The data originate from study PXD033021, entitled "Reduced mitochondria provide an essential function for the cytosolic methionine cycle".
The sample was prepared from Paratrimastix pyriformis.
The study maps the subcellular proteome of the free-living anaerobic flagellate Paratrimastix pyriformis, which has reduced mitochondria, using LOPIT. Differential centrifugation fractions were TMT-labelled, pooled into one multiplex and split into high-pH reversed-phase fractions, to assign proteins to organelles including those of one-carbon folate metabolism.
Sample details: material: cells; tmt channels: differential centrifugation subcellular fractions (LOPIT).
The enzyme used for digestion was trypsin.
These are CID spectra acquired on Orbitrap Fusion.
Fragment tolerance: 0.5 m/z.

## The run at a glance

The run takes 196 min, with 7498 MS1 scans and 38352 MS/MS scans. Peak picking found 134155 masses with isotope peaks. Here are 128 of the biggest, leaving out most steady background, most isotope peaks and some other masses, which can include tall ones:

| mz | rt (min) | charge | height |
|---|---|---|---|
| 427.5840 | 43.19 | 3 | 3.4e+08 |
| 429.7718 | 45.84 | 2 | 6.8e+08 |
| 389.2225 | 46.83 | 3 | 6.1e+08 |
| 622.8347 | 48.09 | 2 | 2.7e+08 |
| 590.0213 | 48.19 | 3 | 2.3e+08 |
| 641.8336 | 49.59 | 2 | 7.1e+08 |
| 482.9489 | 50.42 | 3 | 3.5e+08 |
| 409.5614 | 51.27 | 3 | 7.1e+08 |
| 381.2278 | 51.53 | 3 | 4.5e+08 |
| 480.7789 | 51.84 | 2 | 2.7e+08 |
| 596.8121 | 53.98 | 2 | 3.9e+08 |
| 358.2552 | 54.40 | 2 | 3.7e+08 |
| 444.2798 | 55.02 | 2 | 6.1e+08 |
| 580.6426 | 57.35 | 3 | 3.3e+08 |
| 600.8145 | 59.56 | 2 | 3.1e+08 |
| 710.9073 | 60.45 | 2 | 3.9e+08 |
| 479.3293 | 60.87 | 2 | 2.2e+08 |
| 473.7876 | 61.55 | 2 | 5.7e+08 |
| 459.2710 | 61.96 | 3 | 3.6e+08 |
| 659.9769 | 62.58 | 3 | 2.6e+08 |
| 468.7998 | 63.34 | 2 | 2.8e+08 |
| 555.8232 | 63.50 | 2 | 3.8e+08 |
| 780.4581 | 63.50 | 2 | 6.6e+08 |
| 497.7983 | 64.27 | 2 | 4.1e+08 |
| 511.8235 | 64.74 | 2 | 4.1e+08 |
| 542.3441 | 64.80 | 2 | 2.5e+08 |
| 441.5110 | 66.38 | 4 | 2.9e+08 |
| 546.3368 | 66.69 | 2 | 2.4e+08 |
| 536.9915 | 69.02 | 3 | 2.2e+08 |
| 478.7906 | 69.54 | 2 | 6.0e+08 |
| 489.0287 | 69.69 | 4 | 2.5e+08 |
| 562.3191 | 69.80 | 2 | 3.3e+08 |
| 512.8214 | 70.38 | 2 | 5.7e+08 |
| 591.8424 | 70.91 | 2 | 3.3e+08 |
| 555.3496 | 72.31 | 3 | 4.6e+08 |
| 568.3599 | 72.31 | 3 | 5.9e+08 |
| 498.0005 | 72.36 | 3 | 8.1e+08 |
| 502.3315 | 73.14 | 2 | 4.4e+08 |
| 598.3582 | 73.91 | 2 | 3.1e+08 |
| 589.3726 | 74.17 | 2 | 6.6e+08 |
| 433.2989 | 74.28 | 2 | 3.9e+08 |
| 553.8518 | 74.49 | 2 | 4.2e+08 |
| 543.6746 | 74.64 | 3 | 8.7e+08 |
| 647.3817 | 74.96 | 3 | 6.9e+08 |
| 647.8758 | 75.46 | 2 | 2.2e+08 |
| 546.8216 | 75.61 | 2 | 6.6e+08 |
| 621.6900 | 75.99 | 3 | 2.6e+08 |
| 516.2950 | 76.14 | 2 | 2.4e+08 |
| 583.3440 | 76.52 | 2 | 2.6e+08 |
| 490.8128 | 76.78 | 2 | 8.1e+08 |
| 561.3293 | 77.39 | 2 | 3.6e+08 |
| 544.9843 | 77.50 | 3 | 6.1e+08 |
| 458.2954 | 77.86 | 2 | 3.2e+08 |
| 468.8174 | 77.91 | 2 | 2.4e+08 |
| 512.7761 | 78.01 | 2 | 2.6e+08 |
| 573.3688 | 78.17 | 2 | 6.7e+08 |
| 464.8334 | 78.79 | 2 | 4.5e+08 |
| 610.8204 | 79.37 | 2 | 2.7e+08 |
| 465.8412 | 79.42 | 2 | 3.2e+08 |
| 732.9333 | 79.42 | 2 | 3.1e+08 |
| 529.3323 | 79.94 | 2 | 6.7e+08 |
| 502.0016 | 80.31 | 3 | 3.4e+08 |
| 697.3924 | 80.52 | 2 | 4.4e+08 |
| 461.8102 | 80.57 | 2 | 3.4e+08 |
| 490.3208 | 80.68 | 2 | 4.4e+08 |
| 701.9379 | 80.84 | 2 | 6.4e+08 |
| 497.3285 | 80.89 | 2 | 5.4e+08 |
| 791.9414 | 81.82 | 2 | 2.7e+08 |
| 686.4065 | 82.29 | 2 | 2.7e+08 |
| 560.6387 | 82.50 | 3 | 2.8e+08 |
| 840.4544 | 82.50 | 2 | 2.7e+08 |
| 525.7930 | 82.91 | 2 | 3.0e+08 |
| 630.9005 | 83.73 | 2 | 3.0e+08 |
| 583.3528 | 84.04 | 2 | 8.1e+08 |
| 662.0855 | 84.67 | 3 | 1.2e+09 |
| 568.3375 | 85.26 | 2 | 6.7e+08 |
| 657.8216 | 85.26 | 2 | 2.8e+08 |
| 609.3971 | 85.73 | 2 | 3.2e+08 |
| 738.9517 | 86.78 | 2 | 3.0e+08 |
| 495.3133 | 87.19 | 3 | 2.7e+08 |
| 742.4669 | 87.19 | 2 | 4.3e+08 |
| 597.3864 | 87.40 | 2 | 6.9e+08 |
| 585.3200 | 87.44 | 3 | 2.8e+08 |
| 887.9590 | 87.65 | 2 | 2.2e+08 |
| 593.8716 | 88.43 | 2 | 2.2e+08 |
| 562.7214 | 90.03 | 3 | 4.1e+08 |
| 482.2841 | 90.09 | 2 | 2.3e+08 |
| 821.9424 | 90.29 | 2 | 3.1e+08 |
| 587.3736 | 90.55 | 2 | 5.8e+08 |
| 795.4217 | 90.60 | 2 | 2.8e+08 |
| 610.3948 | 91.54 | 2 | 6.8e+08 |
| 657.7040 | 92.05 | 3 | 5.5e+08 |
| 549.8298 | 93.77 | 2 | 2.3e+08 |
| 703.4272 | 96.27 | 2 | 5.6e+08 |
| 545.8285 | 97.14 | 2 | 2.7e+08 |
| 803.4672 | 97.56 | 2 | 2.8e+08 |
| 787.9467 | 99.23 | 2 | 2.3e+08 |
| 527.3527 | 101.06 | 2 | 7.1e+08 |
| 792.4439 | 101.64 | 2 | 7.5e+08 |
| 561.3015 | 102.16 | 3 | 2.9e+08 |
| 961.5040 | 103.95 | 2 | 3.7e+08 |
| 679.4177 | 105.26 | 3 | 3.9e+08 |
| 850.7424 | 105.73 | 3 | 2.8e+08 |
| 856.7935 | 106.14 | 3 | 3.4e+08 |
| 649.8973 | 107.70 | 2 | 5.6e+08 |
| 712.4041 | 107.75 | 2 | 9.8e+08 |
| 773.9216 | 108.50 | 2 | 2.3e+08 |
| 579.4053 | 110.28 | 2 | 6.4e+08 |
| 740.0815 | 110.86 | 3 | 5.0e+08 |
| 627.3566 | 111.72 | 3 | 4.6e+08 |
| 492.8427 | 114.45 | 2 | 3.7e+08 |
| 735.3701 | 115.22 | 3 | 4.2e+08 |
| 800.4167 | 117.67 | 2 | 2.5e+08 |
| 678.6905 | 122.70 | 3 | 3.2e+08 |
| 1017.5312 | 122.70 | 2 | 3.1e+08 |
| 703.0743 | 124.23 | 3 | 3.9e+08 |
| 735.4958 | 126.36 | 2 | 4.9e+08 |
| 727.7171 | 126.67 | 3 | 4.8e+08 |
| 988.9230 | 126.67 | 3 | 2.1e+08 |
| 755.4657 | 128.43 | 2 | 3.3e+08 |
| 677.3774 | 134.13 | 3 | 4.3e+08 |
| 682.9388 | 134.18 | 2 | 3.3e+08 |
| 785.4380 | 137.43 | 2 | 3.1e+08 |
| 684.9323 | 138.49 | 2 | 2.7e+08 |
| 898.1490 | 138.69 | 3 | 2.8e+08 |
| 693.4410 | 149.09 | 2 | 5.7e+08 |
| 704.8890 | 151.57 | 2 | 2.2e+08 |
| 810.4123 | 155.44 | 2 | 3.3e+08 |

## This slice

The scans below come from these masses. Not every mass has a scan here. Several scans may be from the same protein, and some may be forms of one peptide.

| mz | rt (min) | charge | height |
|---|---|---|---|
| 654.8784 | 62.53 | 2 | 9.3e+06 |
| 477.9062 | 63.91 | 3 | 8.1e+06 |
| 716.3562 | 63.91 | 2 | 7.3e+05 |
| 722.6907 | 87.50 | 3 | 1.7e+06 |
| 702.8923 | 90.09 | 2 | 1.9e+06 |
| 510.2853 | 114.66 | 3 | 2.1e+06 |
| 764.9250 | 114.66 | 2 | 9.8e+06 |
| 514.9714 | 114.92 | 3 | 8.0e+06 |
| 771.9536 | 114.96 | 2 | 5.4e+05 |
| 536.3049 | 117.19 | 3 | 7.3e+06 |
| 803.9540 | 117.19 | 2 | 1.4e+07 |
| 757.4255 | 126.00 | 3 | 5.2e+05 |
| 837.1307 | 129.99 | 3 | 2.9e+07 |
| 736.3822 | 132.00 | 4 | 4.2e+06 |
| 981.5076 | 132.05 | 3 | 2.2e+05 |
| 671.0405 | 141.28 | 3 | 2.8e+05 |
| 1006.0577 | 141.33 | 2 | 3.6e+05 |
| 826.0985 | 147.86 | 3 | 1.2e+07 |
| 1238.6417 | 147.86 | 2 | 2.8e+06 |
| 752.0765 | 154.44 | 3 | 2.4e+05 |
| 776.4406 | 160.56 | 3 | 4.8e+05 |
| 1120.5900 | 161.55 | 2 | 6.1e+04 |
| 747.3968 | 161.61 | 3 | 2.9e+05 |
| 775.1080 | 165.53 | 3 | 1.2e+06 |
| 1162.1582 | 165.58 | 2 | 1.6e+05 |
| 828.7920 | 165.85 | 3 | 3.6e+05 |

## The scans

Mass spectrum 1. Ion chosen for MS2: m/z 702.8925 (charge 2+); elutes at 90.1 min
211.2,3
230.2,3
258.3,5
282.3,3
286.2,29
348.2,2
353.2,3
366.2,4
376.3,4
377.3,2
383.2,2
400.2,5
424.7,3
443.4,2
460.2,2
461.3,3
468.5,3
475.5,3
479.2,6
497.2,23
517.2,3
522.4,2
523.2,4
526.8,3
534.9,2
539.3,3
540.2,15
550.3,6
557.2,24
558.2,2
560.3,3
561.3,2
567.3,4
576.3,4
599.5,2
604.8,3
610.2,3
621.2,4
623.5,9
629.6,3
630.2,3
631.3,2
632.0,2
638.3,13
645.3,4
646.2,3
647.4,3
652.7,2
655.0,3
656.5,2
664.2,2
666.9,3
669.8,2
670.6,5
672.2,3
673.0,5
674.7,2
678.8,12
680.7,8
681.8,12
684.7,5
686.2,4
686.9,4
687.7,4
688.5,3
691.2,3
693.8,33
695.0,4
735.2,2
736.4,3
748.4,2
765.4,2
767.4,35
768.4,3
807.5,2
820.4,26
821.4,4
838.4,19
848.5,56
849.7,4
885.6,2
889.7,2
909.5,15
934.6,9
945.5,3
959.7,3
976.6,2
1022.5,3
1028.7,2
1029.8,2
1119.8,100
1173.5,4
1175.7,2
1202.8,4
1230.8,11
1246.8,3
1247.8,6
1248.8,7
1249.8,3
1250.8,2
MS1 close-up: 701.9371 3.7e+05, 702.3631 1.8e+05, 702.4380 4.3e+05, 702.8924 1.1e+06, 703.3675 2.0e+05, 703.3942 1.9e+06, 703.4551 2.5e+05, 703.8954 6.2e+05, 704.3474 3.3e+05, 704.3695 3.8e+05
Interpreted peaks:
y4 460.2
y5 +P 557.2
y7 +PL 767.4
y8 +A 838.4
y9 +A 909.5
y10 +L 1022.5
y11 +P 1119.8
b2 +[Acetyl]-SR 286.2
b3 +P 383.2
b5 +LA 567.3
b6 +A 638.3
b8 +PL 848.5
b9 +P 945.5
b12 +PMG 1230.8
y5-NH3 540.2
b3-NH3 366.2
b4-NH3 479.2
b5-NH3 550.3
p-H2O^2 693.8
y5 13C 558.2
y7 13C 768.4
Proposed peptide: [Acetyl]-SRPLAAPLPPMGR
Match confidence: confident, 99%
From: Alpha-1,4 glucan phosphorylase (PAPYR_3115, A0ABQ8UUU0)

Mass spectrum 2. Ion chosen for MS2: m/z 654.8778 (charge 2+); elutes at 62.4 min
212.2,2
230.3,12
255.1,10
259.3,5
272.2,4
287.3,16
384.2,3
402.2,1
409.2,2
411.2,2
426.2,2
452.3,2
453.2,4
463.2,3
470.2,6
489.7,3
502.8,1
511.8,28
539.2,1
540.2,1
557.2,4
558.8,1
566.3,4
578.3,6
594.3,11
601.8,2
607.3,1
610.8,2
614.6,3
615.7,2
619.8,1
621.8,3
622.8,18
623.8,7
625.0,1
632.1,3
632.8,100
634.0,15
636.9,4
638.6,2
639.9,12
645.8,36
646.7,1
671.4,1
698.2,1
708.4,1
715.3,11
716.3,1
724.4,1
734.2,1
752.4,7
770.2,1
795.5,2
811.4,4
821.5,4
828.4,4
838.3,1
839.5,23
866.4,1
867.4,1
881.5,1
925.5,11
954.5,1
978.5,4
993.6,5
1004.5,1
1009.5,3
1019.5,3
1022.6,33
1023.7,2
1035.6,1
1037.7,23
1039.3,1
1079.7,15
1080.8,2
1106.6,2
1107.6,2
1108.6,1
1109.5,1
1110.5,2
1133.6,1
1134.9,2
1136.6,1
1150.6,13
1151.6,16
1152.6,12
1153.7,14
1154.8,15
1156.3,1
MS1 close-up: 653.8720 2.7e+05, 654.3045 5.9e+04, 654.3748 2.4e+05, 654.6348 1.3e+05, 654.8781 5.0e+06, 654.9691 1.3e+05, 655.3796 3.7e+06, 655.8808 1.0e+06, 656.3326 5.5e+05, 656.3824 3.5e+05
Interpreted peaks:
y2 +PR 272.2
y4 +PT 470.2
y5 +S 557.2
y7 +GT 715.3
y8 +L 828.4
y9 +P 925.5
y10 +P 1022.6
y10^2 511.8
b1 +[TMT6plex]-G 287.3
b2 +P 384.2
b4 +PL 594.3
b6 +GT 752.4
b7 +S 839.5
b9 +PT 1037.7
y2-NH3 255.1
b7-H2O 821.5
b9-H2O 1019.5
a1 259.3
a4 566.3
p-H2O^2 645.8
y7 13C 716.3
y10 13C 1023.7
Proposed peptide: [TMT6plex]-GPPLGTSPTPR
Match confidence: confident, 99%
From: Alpha-1,4 glucan phosphorylase (PAPYR_3115, A0ABQ8UUU0)

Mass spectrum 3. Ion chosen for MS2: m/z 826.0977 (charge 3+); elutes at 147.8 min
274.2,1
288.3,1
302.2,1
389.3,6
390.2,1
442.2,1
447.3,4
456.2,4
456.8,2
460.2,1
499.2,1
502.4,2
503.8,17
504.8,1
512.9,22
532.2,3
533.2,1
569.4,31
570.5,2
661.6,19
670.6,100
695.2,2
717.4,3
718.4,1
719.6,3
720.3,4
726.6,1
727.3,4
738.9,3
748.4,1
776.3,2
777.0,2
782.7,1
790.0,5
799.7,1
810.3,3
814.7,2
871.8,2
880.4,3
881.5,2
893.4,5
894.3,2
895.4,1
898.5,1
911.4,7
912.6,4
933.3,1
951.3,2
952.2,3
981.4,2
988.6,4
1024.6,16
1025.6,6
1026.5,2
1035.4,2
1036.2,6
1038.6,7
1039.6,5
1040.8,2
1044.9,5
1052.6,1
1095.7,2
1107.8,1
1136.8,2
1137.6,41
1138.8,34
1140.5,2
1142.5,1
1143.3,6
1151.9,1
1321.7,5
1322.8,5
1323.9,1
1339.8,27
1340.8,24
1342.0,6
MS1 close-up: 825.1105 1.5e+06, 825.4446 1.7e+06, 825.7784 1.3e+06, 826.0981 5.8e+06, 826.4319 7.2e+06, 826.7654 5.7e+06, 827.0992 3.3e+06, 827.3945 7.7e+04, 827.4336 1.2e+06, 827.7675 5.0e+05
Interpreted peaks:
y3 +TLR 389.3
y4 +L 502.4
y6 +NT 717.4
y8 +TY 981.4
y9 +G 1038.6
y12 +PGF 1339.8
y12^2 670.6
b5 810.3
b6 +T 911.4
b7 +L 1024.6
b7^2 512.9
b8 +I 1137.6
b8^2 569.4
y12-H2O 1321.7
y12-H2O^2 661.6
b6-H2O 893.4
b7-H2O^2 503.8
b13-H2O^2 790.0
y3 13C 390.2
y6 13C 718.4
b6-H2O 13C 894.3
b7 13C 1025.6
y9 13C 1039.6
b8 13C 1138.8
y12-H2O 13C 1322.8
y12 13C 1340.8
Proposed peptide: [TMT6plex]-AC[Carbamidomethyl]AYDTLIPGFGTYNTLTLR
Match confidence: confident, 99%
From: Alpha-1,4 glucan phosphorylase (PAPYR_3115, A0ABQ8UUU0)

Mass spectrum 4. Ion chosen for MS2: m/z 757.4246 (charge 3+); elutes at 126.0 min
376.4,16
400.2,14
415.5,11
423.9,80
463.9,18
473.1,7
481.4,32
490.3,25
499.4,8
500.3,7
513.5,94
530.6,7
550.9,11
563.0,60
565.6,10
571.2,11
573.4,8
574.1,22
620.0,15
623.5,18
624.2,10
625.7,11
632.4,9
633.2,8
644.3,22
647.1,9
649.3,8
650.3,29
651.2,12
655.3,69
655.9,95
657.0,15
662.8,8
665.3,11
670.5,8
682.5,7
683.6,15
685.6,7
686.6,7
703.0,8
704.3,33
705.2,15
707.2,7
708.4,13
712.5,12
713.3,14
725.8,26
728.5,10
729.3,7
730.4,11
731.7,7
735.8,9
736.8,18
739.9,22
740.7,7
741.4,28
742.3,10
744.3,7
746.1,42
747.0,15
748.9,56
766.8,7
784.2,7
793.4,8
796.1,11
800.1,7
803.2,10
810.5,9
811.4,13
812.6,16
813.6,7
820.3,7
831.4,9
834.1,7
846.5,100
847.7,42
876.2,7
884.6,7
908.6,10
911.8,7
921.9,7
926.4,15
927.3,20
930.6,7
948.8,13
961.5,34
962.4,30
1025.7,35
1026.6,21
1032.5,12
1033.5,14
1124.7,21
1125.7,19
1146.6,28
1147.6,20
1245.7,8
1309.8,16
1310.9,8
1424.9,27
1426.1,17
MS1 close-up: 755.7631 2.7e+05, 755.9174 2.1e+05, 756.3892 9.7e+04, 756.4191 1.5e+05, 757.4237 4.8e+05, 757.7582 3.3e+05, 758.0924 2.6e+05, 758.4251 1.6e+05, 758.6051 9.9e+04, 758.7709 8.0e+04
Interpreted peaks:
y1 +K[TMT6plex] 376.4
y2 +N 490.3
y3 +C[Carbamidomethyl] 650.3
y5 +PV 846.5
y5^2 423.9
y6 +D 961.5
y6^2 481.4
y7 +A 1032.5
y8 +N 1146.6
y8^2 574.1
y9 +V 1245.7
y9^2 623.5
b3 +[TMT6plex]-LIN[Deamidated] 571.2
b5 +AV 741.4
b6 +A 812.6
b7 +N 926.4
b8 +V 1025.7
b8^2 513.5
b9 +V 1124.7
b9^2 563.0
b10^2 +N 620.0
b11 +A 1309.8
b11^2 655.3
b12 +D 1424.9
y3-H2O 632.4
y3 13C 651.2
b5 13C 742.3
b6 13C 813.6
b8 13C 1026.6
y8 13C 1147.6
b11 13C 1310.9
b12 13C 1426.1
Proposed peptide: [TMT6plex]-LIN[Deamidated]AVANVVNADPVC[Carbamidomethyl]NK[TMT6plex]
Match confidence: fairly confident, 90%
Other possibilities: [TMT6plex]-LINAVAN[Deamidated]VVNADPVC[Carbamidomethyl]NK[TMT6plex] (doubtful, 5%)
Too few site-determining ions to place the modification firmly.
From: Alpha-1,4 glucan phosphorylase (PAPYR_3115, A0ABQ8UUU0)

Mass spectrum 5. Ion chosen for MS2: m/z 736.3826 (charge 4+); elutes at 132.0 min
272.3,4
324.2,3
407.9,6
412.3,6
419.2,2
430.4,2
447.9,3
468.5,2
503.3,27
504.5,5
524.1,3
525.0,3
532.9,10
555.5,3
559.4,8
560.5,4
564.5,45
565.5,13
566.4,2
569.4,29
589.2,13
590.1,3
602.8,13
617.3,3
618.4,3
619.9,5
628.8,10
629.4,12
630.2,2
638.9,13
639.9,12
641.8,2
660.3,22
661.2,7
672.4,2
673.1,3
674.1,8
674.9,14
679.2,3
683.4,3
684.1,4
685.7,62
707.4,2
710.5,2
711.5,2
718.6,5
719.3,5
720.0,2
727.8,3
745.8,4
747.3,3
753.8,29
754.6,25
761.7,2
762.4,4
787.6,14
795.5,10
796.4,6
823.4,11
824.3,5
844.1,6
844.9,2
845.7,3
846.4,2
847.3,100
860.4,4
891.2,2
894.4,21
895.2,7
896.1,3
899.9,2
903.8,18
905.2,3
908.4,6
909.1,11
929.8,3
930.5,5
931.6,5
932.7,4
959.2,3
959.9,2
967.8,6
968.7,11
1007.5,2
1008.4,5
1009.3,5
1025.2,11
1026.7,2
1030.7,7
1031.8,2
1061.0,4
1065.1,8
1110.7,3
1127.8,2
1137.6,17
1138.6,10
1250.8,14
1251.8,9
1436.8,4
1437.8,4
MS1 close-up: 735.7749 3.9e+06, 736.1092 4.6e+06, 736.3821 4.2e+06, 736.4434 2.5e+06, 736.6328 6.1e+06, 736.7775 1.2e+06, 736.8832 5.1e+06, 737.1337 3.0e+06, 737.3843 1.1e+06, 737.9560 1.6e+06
Interpreted peaks:
y2 +PR 272.3
y9^2 564.5
y10^2 +E 628.8
y11^2 +L 685.7
y12^2 +H 753.8
y13^2 +W 847.3
y14^2 +I 903.8
y14^3 602.8
y16^2 +NE 1025.2
b2 +[TMT6plex]-SI 430.4
b4 +TE 660.3
b5 +Y 823.4
b6 +A 894.4
b7 +N 1008.4
b8 +E 1137.6
b8^2 569.4
b9 +I 1250.8
b10 +W 1436.8
b11^2 +H 787.6
b12^2 +L 844.1
b16^2 1065.1
a5 795.5
a3 or y12^3 503.3
b4 13C 661.2
b5 13C 824.3
b6 13C 895.2
b8 13C 1138.6
b9 13C 1251.8
b10 13C 1437.8
Proposed peptide: [TMT6plex]-SITEYANEIWHLEPSEC[Carbamidomethyl]ILRPR
Match confidence: confident, 99%
From: Alpha-1,4 glucan phosphorylase (PAPYR_3115, A0ABQ8UUU0)

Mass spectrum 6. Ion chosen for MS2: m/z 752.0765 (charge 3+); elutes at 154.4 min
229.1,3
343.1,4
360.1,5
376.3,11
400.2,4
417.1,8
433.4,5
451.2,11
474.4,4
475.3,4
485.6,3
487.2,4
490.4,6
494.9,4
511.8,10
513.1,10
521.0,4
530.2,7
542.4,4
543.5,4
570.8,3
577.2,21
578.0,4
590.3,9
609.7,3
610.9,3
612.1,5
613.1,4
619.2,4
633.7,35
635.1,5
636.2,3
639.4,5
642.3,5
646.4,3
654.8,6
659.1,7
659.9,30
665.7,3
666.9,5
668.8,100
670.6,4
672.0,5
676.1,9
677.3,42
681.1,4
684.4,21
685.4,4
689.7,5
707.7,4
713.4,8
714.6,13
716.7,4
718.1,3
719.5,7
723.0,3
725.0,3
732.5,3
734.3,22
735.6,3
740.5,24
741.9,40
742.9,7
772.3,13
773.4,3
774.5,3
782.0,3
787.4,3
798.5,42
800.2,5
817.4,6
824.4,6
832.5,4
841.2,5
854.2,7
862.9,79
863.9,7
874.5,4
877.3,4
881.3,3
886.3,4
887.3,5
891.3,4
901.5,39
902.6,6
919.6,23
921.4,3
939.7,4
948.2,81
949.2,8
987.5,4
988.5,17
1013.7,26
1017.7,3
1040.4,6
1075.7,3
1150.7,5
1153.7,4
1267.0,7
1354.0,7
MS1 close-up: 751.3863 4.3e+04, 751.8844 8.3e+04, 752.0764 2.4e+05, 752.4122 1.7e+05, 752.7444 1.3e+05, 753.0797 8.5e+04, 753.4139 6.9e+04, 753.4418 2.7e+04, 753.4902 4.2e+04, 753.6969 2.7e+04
Interpreted peaks:
y1 +K[TMT6plex] 376.3
y2 +V 475.3
y10^2 684.4
y11^2 +D 741.9
y12^2 +I 798.5
y13^2 +E 862.9
y14^2 +I 919.6
y15^2 +G 948.2
y16^2 +M 1013.7
b2 +NN 229.1
b3 +M 360.1
b4 +G 417.1
b5 +I 530.2
b8 +EID 887.3
b5-NH3 513.1
b7 or b14^2 772.3
Proposed peptide: NNMGIEIDPLALFDVHVK[TMT6plex]
Match confidence: confident, 99%
From: Alpha-1,4 glucan phosphorylase (PAPYR_3115, A0ABQ8UUU0)

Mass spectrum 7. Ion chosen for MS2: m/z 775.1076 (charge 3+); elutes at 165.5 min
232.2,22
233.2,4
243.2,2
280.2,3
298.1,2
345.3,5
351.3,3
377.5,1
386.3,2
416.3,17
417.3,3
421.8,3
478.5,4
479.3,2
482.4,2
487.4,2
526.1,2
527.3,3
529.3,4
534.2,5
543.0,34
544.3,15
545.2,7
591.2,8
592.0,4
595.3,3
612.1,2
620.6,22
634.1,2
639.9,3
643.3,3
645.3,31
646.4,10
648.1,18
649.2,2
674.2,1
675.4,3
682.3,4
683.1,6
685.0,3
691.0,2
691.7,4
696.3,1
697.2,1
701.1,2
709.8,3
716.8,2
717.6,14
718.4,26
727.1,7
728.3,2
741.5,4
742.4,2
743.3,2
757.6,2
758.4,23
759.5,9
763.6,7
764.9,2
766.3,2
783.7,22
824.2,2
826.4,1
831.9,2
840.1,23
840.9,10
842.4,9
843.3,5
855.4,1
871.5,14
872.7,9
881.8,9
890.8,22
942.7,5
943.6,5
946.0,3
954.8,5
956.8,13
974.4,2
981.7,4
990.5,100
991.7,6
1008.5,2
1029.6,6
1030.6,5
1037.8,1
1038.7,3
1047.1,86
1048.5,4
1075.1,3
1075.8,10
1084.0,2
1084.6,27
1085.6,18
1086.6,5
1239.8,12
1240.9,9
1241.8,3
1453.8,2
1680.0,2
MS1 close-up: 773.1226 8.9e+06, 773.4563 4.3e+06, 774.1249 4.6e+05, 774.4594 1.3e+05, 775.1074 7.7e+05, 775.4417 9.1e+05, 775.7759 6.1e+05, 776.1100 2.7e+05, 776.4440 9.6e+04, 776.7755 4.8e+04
Interpreted peaks:
y2 +GR 232.2
y3 +L 345.3
y5 +QA 544.3
y6 +T 645.3
y7 +I 758.4
y8 +L 871.5
y9 +A 942.7
y10 +S 1029.6
y12 +PL 1239.8
y12^2 620.6
b2 +[TMT6plex]-WL 529.3
b3 +N 643.3
b5 +QA 842.4
b7 +NQ 1084.6
b7^2 543.0
b9^2 +PL 648.1
b11^2 +SA 727.1
b12^2 +L 783.7
b13^2 +I 840.1
b14^2 +T 890.8
b16^2 +QA 990.5
b17^2 +L 1047.1
b18^2 +G 1075.1
y5-NH3 527.3
y13-H2O^2 675.4
b14-H2O^2 881.8
y4 or b1 416.3
y5 13C 545.2
y6 13C 646.4
y7 13C 759.5
b5 13C 843.3
b7 13C 1085.6
y12 13C 1240.9
Proposed peptide: [TMT6plex]-WLNQANQPLSALITQALGR
Match confidence: confident, 99%
From: Alpha-1,4 glucan phosphorylase (PAPYR_3115, A0ABQ8UUU0)

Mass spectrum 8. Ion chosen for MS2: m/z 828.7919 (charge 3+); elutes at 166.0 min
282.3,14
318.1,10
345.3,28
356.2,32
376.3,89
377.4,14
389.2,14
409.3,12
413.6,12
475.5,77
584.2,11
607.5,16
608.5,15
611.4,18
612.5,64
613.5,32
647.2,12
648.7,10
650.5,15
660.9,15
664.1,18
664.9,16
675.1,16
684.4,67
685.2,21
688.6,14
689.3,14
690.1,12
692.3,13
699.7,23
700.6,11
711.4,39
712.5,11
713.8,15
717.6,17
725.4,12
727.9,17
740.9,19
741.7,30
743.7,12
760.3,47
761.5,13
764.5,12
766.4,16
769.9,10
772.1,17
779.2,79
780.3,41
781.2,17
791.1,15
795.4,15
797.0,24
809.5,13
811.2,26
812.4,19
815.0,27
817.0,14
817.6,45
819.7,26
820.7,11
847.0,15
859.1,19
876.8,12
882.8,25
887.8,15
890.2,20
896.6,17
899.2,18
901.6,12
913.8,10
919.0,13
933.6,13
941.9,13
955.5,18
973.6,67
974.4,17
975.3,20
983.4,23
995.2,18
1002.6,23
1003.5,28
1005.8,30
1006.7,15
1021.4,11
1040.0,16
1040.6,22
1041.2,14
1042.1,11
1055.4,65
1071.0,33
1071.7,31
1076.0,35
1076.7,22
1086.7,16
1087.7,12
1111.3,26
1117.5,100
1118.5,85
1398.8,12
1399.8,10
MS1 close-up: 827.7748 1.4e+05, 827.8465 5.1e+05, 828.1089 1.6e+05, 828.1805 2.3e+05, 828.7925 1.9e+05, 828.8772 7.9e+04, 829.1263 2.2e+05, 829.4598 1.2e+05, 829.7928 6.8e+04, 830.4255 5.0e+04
Relative to scan 6, this peptide measures about 230.15 Da heavier. Recurring here: scan 6's y1, y2 and y10^2. Shifted by that mass: that scan's b4 to 647.2, b5 to 760.3, b8 to 1117.5.
Interpreted peaks:
y1 +K[TMT6plex] 376.3
y2 +V 475.5
y3 +H 612.5
y4 +V 711.4
y4^2 356.2
y6 +FD 973.6
y7 +L 1086.7
y10^2 +PLA 684.4
y17^2 1071.0
b1 +[TMT6plex]-N[Deamidated] 345.3
b4 +NMG 647.2
b5 +I 760.3
b7 +EI 1002.6
b8 +D 1117.5
b11 +PLA 1398.8
b14^2 +LFD 887.8
b16^2 +VH 1005.8
b17^2 +V 1055.4
y5-NH3 809.5
y1 13C 377.4
y3 13C 613.5
y4 13C 712.5
b5 13C 761.5
y6 13C 974.4
y7 13C 1087.7
b8 13C 1118.5
b11 13C 1399.8
Proposed peptide: [TMT6plex]-N[Deamidated]NMGIEIDPLALFDVHVK[TMT6plex]
Match confidence: leaning, 70%
Other possibilities: [TMT6plex]-NN[Deamidated]MGIEIDPLALFDVHVK[TMT6plex] (doubtful, 30%)
Too few site-determining ions to place the modification firmly.
From: Alpha-1,4 glucan phosphorylase (PAPYR_3115, A0ABQ8UUU0)

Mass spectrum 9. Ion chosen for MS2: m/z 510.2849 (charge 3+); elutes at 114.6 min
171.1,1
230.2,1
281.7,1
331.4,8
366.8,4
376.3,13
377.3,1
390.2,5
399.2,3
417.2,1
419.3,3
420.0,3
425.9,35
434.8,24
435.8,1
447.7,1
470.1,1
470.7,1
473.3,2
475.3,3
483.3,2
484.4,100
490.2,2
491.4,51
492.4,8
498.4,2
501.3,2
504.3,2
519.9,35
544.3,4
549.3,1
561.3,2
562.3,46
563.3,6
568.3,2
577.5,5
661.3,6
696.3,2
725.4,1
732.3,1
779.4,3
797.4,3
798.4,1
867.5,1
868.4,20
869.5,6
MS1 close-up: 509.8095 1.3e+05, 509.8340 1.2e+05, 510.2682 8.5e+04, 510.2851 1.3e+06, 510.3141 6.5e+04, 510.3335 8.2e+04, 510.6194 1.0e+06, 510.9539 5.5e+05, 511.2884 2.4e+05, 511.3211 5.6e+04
Interpreted peaks:
y1 +K[TMT6plex] 376.3
y2 +D 491.4
y3 +A 562.3
y4 +V 661.3
y4^2 331.4
y5^2 +A 366.8
b4 696.3
b5 +T 797.4
b5^2 399.2
b6 +A 868.4
b6^2 434.8
b7^2 +V 484.4
b8^2 +A 519.9
b9^2 +D 577.5
y2-H2O 473.3
y3-H2O 544.3
b5-H2O 779.4
b5-H2O^2 390.2
b6-H2O^2 425.9
b7-H2O^2 475.3
y1 13C 377.3
y2 13C 492.4
y3 13C 563.3
b5 13C 798.4
b6 13C 869.5
Proposed peptide: [TMT6plex]-GDFFTAVADK[TMT6plex]
Match confidence: confident, 99%
From: Alpha-1,4 glucan phosphorylase (PAPYR_3115, A0ABQ8UUU0)

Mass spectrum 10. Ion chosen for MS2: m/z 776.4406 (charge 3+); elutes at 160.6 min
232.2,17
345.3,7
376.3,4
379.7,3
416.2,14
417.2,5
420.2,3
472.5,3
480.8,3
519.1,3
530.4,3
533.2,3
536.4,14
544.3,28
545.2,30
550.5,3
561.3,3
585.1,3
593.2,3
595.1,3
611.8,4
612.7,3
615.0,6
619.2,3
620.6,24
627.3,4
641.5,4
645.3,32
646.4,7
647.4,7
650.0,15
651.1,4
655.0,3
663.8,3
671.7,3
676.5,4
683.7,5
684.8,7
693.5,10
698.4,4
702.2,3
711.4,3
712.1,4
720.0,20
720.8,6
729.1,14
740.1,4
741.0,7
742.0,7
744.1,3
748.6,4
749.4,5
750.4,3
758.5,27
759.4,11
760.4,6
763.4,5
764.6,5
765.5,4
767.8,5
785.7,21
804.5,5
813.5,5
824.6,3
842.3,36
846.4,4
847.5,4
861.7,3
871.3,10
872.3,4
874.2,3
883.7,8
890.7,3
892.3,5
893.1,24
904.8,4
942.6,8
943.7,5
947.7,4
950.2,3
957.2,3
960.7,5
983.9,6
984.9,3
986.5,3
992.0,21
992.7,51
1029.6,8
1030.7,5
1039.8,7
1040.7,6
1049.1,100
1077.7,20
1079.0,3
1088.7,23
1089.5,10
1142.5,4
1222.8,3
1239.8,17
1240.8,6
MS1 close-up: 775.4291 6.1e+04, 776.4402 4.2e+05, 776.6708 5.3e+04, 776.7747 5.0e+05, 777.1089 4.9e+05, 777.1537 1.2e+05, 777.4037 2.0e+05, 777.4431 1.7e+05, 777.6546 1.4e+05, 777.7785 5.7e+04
Relative to scan 7, the neutral mass is about 4.00 Da heavier. The peaks in common include scan 7's y3, y5, y6, y7, y9, y10, y12 and y12^2. Moved by the same mass, divided by the ion's charge: that scan's b3 to 647.4, b7 to 1088.7, b9^2 to 650.0, b11^2 to 729.1, b12^2 to 785.7.
Interpreted peaks:
y2 +GR 232.2
y3 +L 345.3
y4 +A 416.2
y5 +Q 544.3
y6 +T 645.3
y7 +I 758.5
y9 +AL 942.6
y10 +S 1029.6
y12 +PL 1239.8
y12^2 620.6
b1 +[TMT6plex]-W[Trp->Kynurenin] 420.2
b3 +LN 647.4
b7 1088.7
b9^2 +PL 650.0
b10^2 +S 693.5
b11^2 +A 729.1
b12^2 +L 785.7
b13^2 +I 842.3
b16^2 +TQA 992.0
b11-H2O^2 720.0
b14-H2O^2 883.7
y4 13C 417.2
y6 13C 646.4
y7 13C 759.4
y9 13C 943.7
y10 13C 1030.7
b7 13C 1089.5
y12 13C 1240.8
Proposed peptide: [TMT6plex]-W[Trp->Kynurenin]LNQANQPLSALITQALGR
Match confidence: fairly confident, 90%
From: Alpha-1,4 glucan phosphorylase (PAPYR_3115, A0ABQ8UUU0)

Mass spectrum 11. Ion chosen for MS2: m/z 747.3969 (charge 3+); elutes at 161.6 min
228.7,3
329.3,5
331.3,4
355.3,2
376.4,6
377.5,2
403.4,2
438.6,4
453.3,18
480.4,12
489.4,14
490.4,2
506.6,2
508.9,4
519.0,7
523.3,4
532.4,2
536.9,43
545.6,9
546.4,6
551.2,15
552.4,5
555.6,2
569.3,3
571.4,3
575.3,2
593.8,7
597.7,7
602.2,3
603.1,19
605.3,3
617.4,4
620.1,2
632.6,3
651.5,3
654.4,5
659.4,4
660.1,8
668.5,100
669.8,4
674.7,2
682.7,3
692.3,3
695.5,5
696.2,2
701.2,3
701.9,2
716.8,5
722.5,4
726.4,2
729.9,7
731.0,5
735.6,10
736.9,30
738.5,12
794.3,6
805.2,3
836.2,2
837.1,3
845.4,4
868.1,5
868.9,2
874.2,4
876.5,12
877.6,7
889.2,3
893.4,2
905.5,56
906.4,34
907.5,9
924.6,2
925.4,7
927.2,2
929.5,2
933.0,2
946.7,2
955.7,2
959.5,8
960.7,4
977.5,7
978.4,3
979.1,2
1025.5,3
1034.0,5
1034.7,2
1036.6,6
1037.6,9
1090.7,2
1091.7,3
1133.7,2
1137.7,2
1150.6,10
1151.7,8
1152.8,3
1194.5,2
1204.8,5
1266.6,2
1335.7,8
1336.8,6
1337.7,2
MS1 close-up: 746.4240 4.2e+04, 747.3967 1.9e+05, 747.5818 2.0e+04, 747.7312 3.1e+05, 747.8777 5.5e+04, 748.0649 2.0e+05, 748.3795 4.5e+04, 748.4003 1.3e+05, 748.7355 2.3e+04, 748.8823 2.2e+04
Interpreted peaks:
y3 +GVR 331.3
y5 +GY 551.2
y8 +PAW 905.5
y8^2 453.3
y9 +M 1036.6
y10 +N 1150.6
b3 +[TMT6plex]-FID 605.3
b6 +SLA 876.5
b7 +T 977.5
b7^2 489.4
b8 +L 1090.7
b9 +N 1204.8
b9^2 603.1
b10 +M 1335.7
b10^2 668.5
b13^2 +PAW 845.4
b7-H2O 959.5
y5 13C 552.4
b6 13C 877.6
y8 13C 906.4
b7-H2O 13C 960.7
b7 13C 978.4
y10 13C 1151.7
b10 13C 1336.8
Proposed peptide: [TMT6plex]-FIDSLATLNMPAWGYGVR
Match confidence: confident, 99%
From: Alpha-1,4 glucan phosphorylase (PAPYR_3115, A0ABQ8UUU0)

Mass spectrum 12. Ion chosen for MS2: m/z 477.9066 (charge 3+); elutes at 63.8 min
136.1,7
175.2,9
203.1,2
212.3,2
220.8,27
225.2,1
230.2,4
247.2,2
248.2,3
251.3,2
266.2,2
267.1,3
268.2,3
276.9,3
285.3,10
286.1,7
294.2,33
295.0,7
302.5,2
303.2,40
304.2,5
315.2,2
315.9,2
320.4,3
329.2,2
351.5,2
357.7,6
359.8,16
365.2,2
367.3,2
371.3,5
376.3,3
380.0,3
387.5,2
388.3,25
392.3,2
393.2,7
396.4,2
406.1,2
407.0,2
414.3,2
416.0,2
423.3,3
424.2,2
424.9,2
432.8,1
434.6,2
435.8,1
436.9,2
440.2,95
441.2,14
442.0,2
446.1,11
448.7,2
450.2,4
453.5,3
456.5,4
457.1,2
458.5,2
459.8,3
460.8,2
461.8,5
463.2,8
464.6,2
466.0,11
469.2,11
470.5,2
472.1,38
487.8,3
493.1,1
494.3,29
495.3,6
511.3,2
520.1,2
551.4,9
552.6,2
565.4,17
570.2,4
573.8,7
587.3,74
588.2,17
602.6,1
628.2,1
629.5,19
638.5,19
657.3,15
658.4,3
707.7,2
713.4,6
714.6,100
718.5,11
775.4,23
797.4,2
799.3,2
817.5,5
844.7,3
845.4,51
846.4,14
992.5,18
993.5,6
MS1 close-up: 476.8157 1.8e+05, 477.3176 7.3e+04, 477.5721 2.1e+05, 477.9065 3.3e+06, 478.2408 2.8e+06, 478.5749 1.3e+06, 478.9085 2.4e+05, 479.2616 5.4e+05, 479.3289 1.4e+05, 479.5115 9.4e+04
Interpreted peaks:
y1 +R 175.2
y2 +Q 303.2
y3 +H 440.2
y3^2 220.8
y4 +F 587.3
y4^2 294.2
y5^2 +M 359.8
y6 +G 775.4
y6^2 388.3
b1 +[TMT6plex]-Y 393.2
b2 +T 494.3
b3 +Y 657.3
b4 +G 714.6
b4^2 357.7
b5 +M 845.4
b6 +F 992.5
b7^2 +H 565.4
b8^2 +Q 629.5
y4-NH3 570.2
a1 365.2
p-H2O^3 472.1
Imm-Y 136.1
y3 13C 441.2
b2 13C 495.3
y4 13C 588.2
b3 13C 658.4
b5 13C 846.4
b6 13C 993.5
Proposed peptide: [TMT6plex]-YTYGMFHQR
Match confidence: confident, 99%
From: Alpha-1,4 glucan phosphorylase (PAPYR_3115, A0ABQ8UUU0)

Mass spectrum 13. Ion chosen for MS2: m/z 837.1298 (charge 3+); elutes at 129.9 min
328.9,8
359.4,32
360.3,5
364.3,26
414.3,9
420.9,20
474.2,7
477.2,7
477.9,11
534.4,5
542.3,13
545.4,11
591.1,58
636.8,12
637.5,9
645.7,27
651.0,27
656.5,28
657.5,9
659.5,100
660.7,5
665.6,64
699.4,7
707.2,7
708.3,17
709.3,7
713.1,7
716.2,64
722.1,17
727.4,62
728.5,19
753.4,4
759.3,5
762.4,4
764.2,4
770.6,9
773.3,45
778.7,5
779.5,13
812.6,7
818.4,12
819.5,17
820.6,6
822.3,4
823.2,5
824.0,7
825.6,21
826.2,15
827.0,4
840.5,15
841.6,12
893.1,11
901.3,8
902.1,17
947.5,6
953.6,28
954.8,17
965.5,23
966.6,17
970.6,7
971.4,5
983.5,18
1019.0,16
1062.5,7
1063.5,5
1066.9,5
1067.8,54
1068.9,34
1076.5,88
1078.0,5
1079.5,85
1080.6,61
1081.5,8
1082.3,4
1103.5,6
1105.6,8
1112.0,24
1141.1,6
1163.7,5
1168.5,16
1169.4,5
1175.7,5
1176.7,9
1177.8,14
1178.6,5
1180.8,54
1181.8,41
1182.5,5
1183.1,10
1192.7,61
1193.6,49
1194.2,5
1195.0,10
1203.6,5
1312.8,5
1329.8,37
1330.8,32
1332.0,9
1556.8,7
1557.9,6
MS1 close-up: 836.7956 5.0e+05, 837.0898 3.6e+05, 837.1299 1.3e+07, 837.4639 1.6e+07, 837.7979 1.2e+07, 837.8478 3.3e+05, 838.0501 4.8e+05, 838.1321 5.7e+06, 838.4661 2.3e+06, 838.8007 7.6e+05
Interpreted peaks:
y3 +ALR 359.4
y4 +D 474.2
y5 +A 545.4
y6 +Y 708.3
y8 +EQ 965.5
y9 +N 1079.5
y10 +L 1192.7
y11 +H 1329.8
y11^2 665.6
y12^2 +L 722.1
y13 +N 1556.8
y19^2 1105.6
b2 +[TMT6plex]-AL 414.3
b3 +Q 542.3
b4 +N 656.5
b4^2 328.9
b5 +A 727.4
b6 +L 840.5
b7 +L 953.6
b8 +N 1067.8
b9 +L 1180.8
b9^2 591.1
b10^2 +H 659.5
b11^2 +L 716.2
b12^2 +N 773.3
b16^2 1019.0
b17^2 +D 1076.5
b18^2 +A 1112.0
b19^2 +L 1168.5
y7-H2O 818.4
y7-NH3 819.5
y8-H2O 947.5
y9-NH3 1062.5
b9-NH3 1163.7
a6 812.6
y3 13C 360.3
b4 13C 657.5
y6 13C 709.3
b5 13C 728.5
y7-NH3 13C 820.6
y8 13C 966.6
y9-NH3 13C 1063.5
b8 13C 1068.9
y9 13C 1080.6
b9 13C 1181.8
y10 13C 1193.6
y11 13C 1330.8
y13 13C 1557.9
Proposed peptide: [TMT6plex]-ALQNALLNLHLNEQYADALR
Match confidence: confident, 99%
From: Alpha-1,4 glucan phosphorylase (PAPYR_3115, A0ABQ8UUU0)

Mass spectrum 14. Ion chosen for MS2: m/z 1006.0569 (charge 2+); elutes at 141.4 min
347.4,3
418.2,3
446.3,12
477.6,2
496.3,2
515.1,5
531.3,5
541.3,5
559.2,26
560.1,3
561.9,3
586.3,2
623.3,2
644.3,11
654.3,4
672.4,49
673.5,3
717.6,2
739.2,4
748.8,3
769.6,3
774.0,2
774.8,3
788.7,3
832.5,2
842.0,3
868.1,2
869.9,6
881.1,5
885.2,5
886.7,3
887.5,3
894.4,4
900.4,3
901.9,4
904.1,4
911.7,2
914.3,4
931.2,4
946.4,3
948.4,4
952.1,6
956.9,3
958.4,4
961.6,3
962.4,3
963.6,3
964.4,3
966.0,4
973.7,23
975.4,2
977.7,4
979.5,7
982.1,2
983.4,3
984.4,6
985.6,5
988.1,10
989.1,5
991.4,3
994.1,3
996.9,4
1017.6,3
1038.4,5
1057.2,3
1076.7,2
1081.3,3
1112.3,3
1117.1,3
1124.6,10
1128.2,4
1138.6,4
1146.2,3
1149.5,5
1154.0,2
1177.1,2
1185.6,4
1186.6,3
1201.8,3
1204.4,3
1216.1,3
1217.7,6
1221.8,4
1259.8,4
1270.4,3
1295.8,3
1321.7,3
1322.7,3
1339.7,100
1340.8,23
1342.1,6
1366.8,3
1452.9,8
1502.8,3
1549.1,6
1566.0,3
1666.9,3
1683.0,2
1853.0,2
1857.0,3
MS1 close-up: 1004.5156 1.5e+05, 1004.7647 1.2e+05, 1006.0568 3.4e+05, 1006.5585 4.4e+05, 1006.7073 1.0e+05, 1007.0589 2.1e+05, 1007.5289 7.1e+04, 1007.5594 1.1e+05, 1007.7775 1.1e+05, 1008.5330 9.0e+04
Against scan 3, this peptide measures about 465.17 Da lighter. The peaks in common include that scan's y6 and y12. Shifted by that mass: that scan's b6 to 446.3 (b2 here), b7 to 559.2 (b3 here), b8 to 672.4 (b4 here).
Interpreted peaks:
y6 717.6
y10 1185.6
y12 +PG 1339.7
y13 +I 1452.9
y14 +L 1566.0
y15 +T 1666.9
b2 +[TMT6plex]-DT 446.3
b3 +L 559.2
b4 +I 672.4
b5 +P 769.6
b7 +GF 973.7
y8-H2O 963.6
y12-H2O 1321.7
y12-NH3 1322.7
b3-H2O 541.3
a2 418.2
a3 531.3
a4 644.3
b3 13C 560.1
b4 13C 673.5
y10 13C 1186.6
y12 13C 1340.8
Proposed peptide: [TMT6plex]-DTLIPGFGTYNTLTLR
Match confidence: confident, 99%
From: Alpha-1,4 glucan phosphorylase (PAPYR_3115, A0ABQ8UUU0)

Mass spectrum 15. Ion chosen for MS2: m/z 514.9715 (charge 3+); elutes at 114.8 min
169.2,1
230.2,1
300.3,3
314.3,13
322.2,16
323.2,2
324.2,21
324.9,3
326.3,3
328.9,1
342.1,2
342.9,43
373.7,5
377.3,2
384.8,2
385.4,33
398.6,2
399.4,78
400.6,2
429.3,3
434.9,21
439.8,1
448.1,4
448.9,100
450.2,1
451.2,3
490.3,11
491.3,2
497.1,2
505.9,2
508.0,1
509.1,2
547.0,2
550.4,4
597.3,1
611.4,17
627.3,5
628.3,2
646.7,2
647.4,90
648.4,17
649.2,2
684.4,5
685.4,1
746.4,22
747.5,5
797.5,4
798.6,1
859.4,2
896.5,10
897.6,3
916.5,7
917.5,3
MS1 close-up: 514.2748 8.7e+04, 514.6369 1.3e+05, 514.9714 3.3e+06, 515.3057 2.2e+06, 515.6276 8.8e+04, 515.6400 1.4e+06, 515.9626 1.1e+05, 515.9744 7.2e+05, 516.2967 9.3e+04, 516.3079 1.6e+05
Interpreted peaks:
y2 +FR 322.2
y3 +E 451.2
y4 +V 550.4
y5 +P 647.4
y5^2 324.2
y6 +V 746.4
y6^2 373.7
y7 +I 859.4
y8 +G 916.5
b1 +[TMT6plex]-F 377.3
b2 +L 490.3
b3 +H 627.3
b3^2 314.3
b4 +G 684.4
b4^2 342.9
b5 +I 797.5
b5^2 399.4
b6 +V 896.5
b6^2 448.9
b9^2 +PVE 611.4
b2 13C 491.3
b3 13C 628.3
y5 13C 648.4
b4 13C 685.4
y6 13C 747.5
b5 13C 798.6
b6 13C 897.6
y8 13C 917.5
Proposed peptide: [TMT6plex]-FLHGIVPVEFR
Match confidence: confident, 99%
From: UDP-N-acetylglucosamine--dolichyl-phosphate N-acetylglucosaminephosphotransferase (PAPYR_813, A0ABQ8UUJ2)

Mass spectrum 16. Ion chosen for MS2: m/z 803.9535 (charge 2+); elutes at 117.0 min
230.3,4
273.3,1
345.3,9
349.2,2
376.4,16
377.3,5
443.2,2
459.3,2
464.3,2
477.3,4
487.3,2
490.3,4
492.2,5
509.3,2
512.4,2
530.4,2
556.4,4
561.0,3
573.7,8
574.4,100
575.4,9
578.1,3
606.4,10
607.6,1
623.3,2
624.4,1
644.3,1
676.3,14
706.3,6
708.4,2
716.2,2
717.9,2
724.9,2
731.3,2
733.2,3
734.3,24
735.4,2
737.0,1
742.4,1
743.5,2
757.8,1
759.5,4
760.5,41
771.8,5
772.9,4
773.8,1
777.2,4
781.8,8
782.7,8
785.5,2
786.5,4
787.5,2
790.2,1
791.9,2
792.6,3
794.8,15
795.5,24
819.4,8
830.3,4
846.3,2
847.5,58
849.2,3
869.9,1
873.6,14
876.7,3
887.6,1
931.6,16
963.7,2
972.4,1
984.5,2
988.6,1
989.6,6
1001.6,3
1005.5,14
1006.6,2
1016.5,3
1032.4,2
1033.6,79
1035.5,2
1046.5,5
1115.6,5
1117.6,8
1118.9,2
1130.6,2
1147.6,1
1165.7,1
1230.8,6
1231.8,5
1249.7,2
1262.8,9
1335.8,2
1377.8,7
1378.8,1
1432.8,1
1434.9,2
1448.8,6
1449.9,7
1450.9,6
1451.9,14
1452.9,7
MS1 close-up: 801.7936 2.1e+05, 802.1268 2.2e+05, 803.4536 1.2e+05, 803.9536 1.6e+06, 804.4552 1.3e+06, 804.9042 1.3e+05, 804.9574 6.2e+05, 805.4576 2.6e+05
Interpreted peaks:
y1 +K[TMT6plex] 376.4
y2 +T 477.3
y3 +P 574.4
y4 +W 760.5
y5 +L 873.6
y6 +Q 1001.6
y7 +N 1115.6
y8 +F 1262.8
b1 +[TMT6plex]-D 345.3
b2 +F 492.2
b3 +N 606.4
b4 +Q 734.3
b5 +L 847.5
b6 +W 1033.6
y3-H2O 556.4
b6-NH3 1016.5
a6 1005.5
p-H2O^2 794.8
y1 13C 377.3
y3 13C 575.4
b4 13C 735.4
Proposed peptide: [TMT6plex]-DFNQLWPTK[TMT6plex]
Match confidence: confident, 99%
From: Alpha-1,4 glucan phosphorylase (PAPYR_3115, A0ABQ8UUU0)

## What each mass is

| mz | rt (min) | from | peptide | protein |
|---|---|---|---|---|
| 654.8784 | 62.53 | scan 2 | [TMT6plex]-GPPLGTSPTPR | Alpha-1,4 glucan phosphorylase (A0ABQ8UUU0) |
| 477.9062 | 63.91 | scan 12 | [TMT6plex]-YTYGMFHQR | Alpha-1,4 glucan phosphorylase (A0ABQ8UUU0) |
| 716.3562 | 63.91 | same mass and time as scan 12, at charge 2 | [TMT6plex]-YTYGMFHQR | Alpha-1,4 glucan phosphorylase (A0ABQ8UUU0) |
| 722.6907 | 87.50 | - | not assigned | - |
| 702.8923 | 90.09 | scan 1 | [Acetyl]-SRPLAAPLPPMGR | Alpha-1,4 glucan phosphorylase (A0ABQ8UUU0) |
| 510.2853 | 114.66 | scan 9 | [TMT6plex]-GDFFTAVADK[TMT6plex] | Alpha-1,4 glucan phosphorylase (A0ABQ8UUU0) |
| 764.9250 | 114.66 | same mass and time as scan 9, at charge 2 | [TMT6plex]-GDFFTAVADK[TMT6plex] | Alpha-1,4 glucan phosphorylase (A0ABQ8UUU0) |
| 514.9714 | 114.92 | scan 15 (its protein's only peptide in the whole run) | [TMT6plex]-FLHGIVPVEFR | UDP-N-acetylglucosamine--dolichyl-phosphate N-acetylglucosaminephosphotransferase (A0ABQ8UUJ2) (rests on one peptide) |
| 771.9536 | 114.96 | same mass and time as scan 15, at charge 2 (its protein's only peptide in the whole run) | [TMT6plex]-FLHGIVPVEFR | UDP-N-acetylglucosamine--dolichyl-phosphate N-acetylglucosaminephosphotransferase (A0ABQ8UUJ2) (rests on one peptide) |
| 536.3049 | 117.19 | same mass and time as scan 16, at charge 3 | [TMT6plex]-DFNQLWPTK[TMT6plex] | Alpha-1,4 glucan phosphorylase (A0ABQ8UUU0) |
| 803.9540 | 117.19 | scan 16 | [TMT6plex]-DFNQLWPTK[TMT6plex] | Alpha-1,4 glucan phosphorylase (A0ABQ8UUU0) |
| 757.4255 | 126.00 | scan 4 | [TMT6plex]-LIN[Deamidated]AVANVVNADPVC[Carbamidomethyl]NK[TMT6plex] (site uncertain) | Alpha-1,4 glucan phosphorylase (A0ABQ8UUU0) |
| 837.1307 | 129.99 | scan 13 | [TMT6plex]-ALQNALLNLHLNEQYADALR | Alpha-1,4 glucan phosphorylase (A0ABQ8UUU0) |
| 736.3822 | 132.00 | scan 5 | [TMT6plex]-SITEYANEIWHLEPSEC[Carbamidomethyl]ILRPR | Alpha-1,4 glucan phosphorylase (A0ABQ8UUU0) |
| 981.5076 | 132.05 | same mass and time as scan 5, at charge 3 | [TMT6plex]-SITEYANEIWHLEPSEC[Carbamidomethyl]ILRPR | Alpha-1,4 glucan phosphorylase (A0ABQ8UUU0) |
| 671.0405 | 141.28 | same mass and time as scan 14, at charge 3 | [TMT6plex]-DTLIPGFGTYNTLTLR | Alpha-1,4 glucan phosphorylase (A0ABQ8UUU0) |
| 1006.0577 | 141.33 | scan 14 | [TMT6plex]-DTLIPGFGTYNTLTLR | Alpha-1,4 glucan phosphorylase (A0ABQ8UUU0) |
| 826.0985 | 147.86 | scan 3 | [TMT6plex]-AC[Carbamidomethyl]AYDTLIPGFGTYNTLTLR | Alpha-1,4 glucan phosphorylase (A0ABQ8UUU0) |
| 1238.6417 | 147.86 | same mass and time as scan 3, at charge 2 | [TMT6plex]-AC[Carbamidomethyl]AYDTLIPGFGTYNTLTLR | Alpha-1,4 glucan phosphorylase (A0ABQ8UUU0) |
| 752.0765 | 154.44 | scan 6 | NNMGIEIDPLALFDVHVK[TMT6plex] | Alpha-1,4 glucan phosphorylase (A0ABQ8UUU0) |
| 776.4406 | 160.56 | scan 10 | [TMT6plex]-W[Trp->Kynurenin]LNQANQPLSALITQALGR | Alpha-1,4 glucan phosphorylase (A0ABQ8UUU0) |
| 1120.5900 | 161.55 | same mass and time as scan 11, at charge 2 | [TMT6plex]-FIDSLATLNMPAWGYGVR | Alpha-1,4 glucan phosphorylase (A0ABQ8UUU0) |
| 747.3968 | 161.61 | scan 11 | [TMT6plex]-FIDSLATLNMPAWGYGVR | Alpha-1,4 glucan phosphorylase (A0ABQ8UUU0) |
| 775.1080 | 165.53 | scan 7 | [TMT6plex]-WLNQANQPLSALITQALGR | Alpha-1,4 glucan phosphorylase (A0ABQ8UUU0) |
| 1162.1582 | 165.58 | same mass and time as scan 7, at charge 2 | [TMT6plex]-WLNQANQPLSALITQALGR | Alpha-1,4 glucan phosphorylase (A0ABQ8UUU0) |
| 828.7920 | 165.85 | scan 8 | [TMT6plex]-N[Deamidated]NMGIEIDPLALFDVHVK[TMT6plex] (site uncertain) | Alpha-1,4 glucan phosphorylase (A0ABQ8UUU0) |

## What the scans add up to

- Scans 1, 2, 3, 4, 5, 6, 7, 8, 9, 10, 11, 12, 13, 14 and 16: 13 peptides of Alpha-1,4 glucan phosphorylase (PAPYR_3115, A0ABQ8UUU0). These scans cover residues 2-14, 27-37, 148-167, 197-223, 283-302, 320-329, 523-531, 544-562, 606-623, 680-696 and 855-876 of its 891 residues.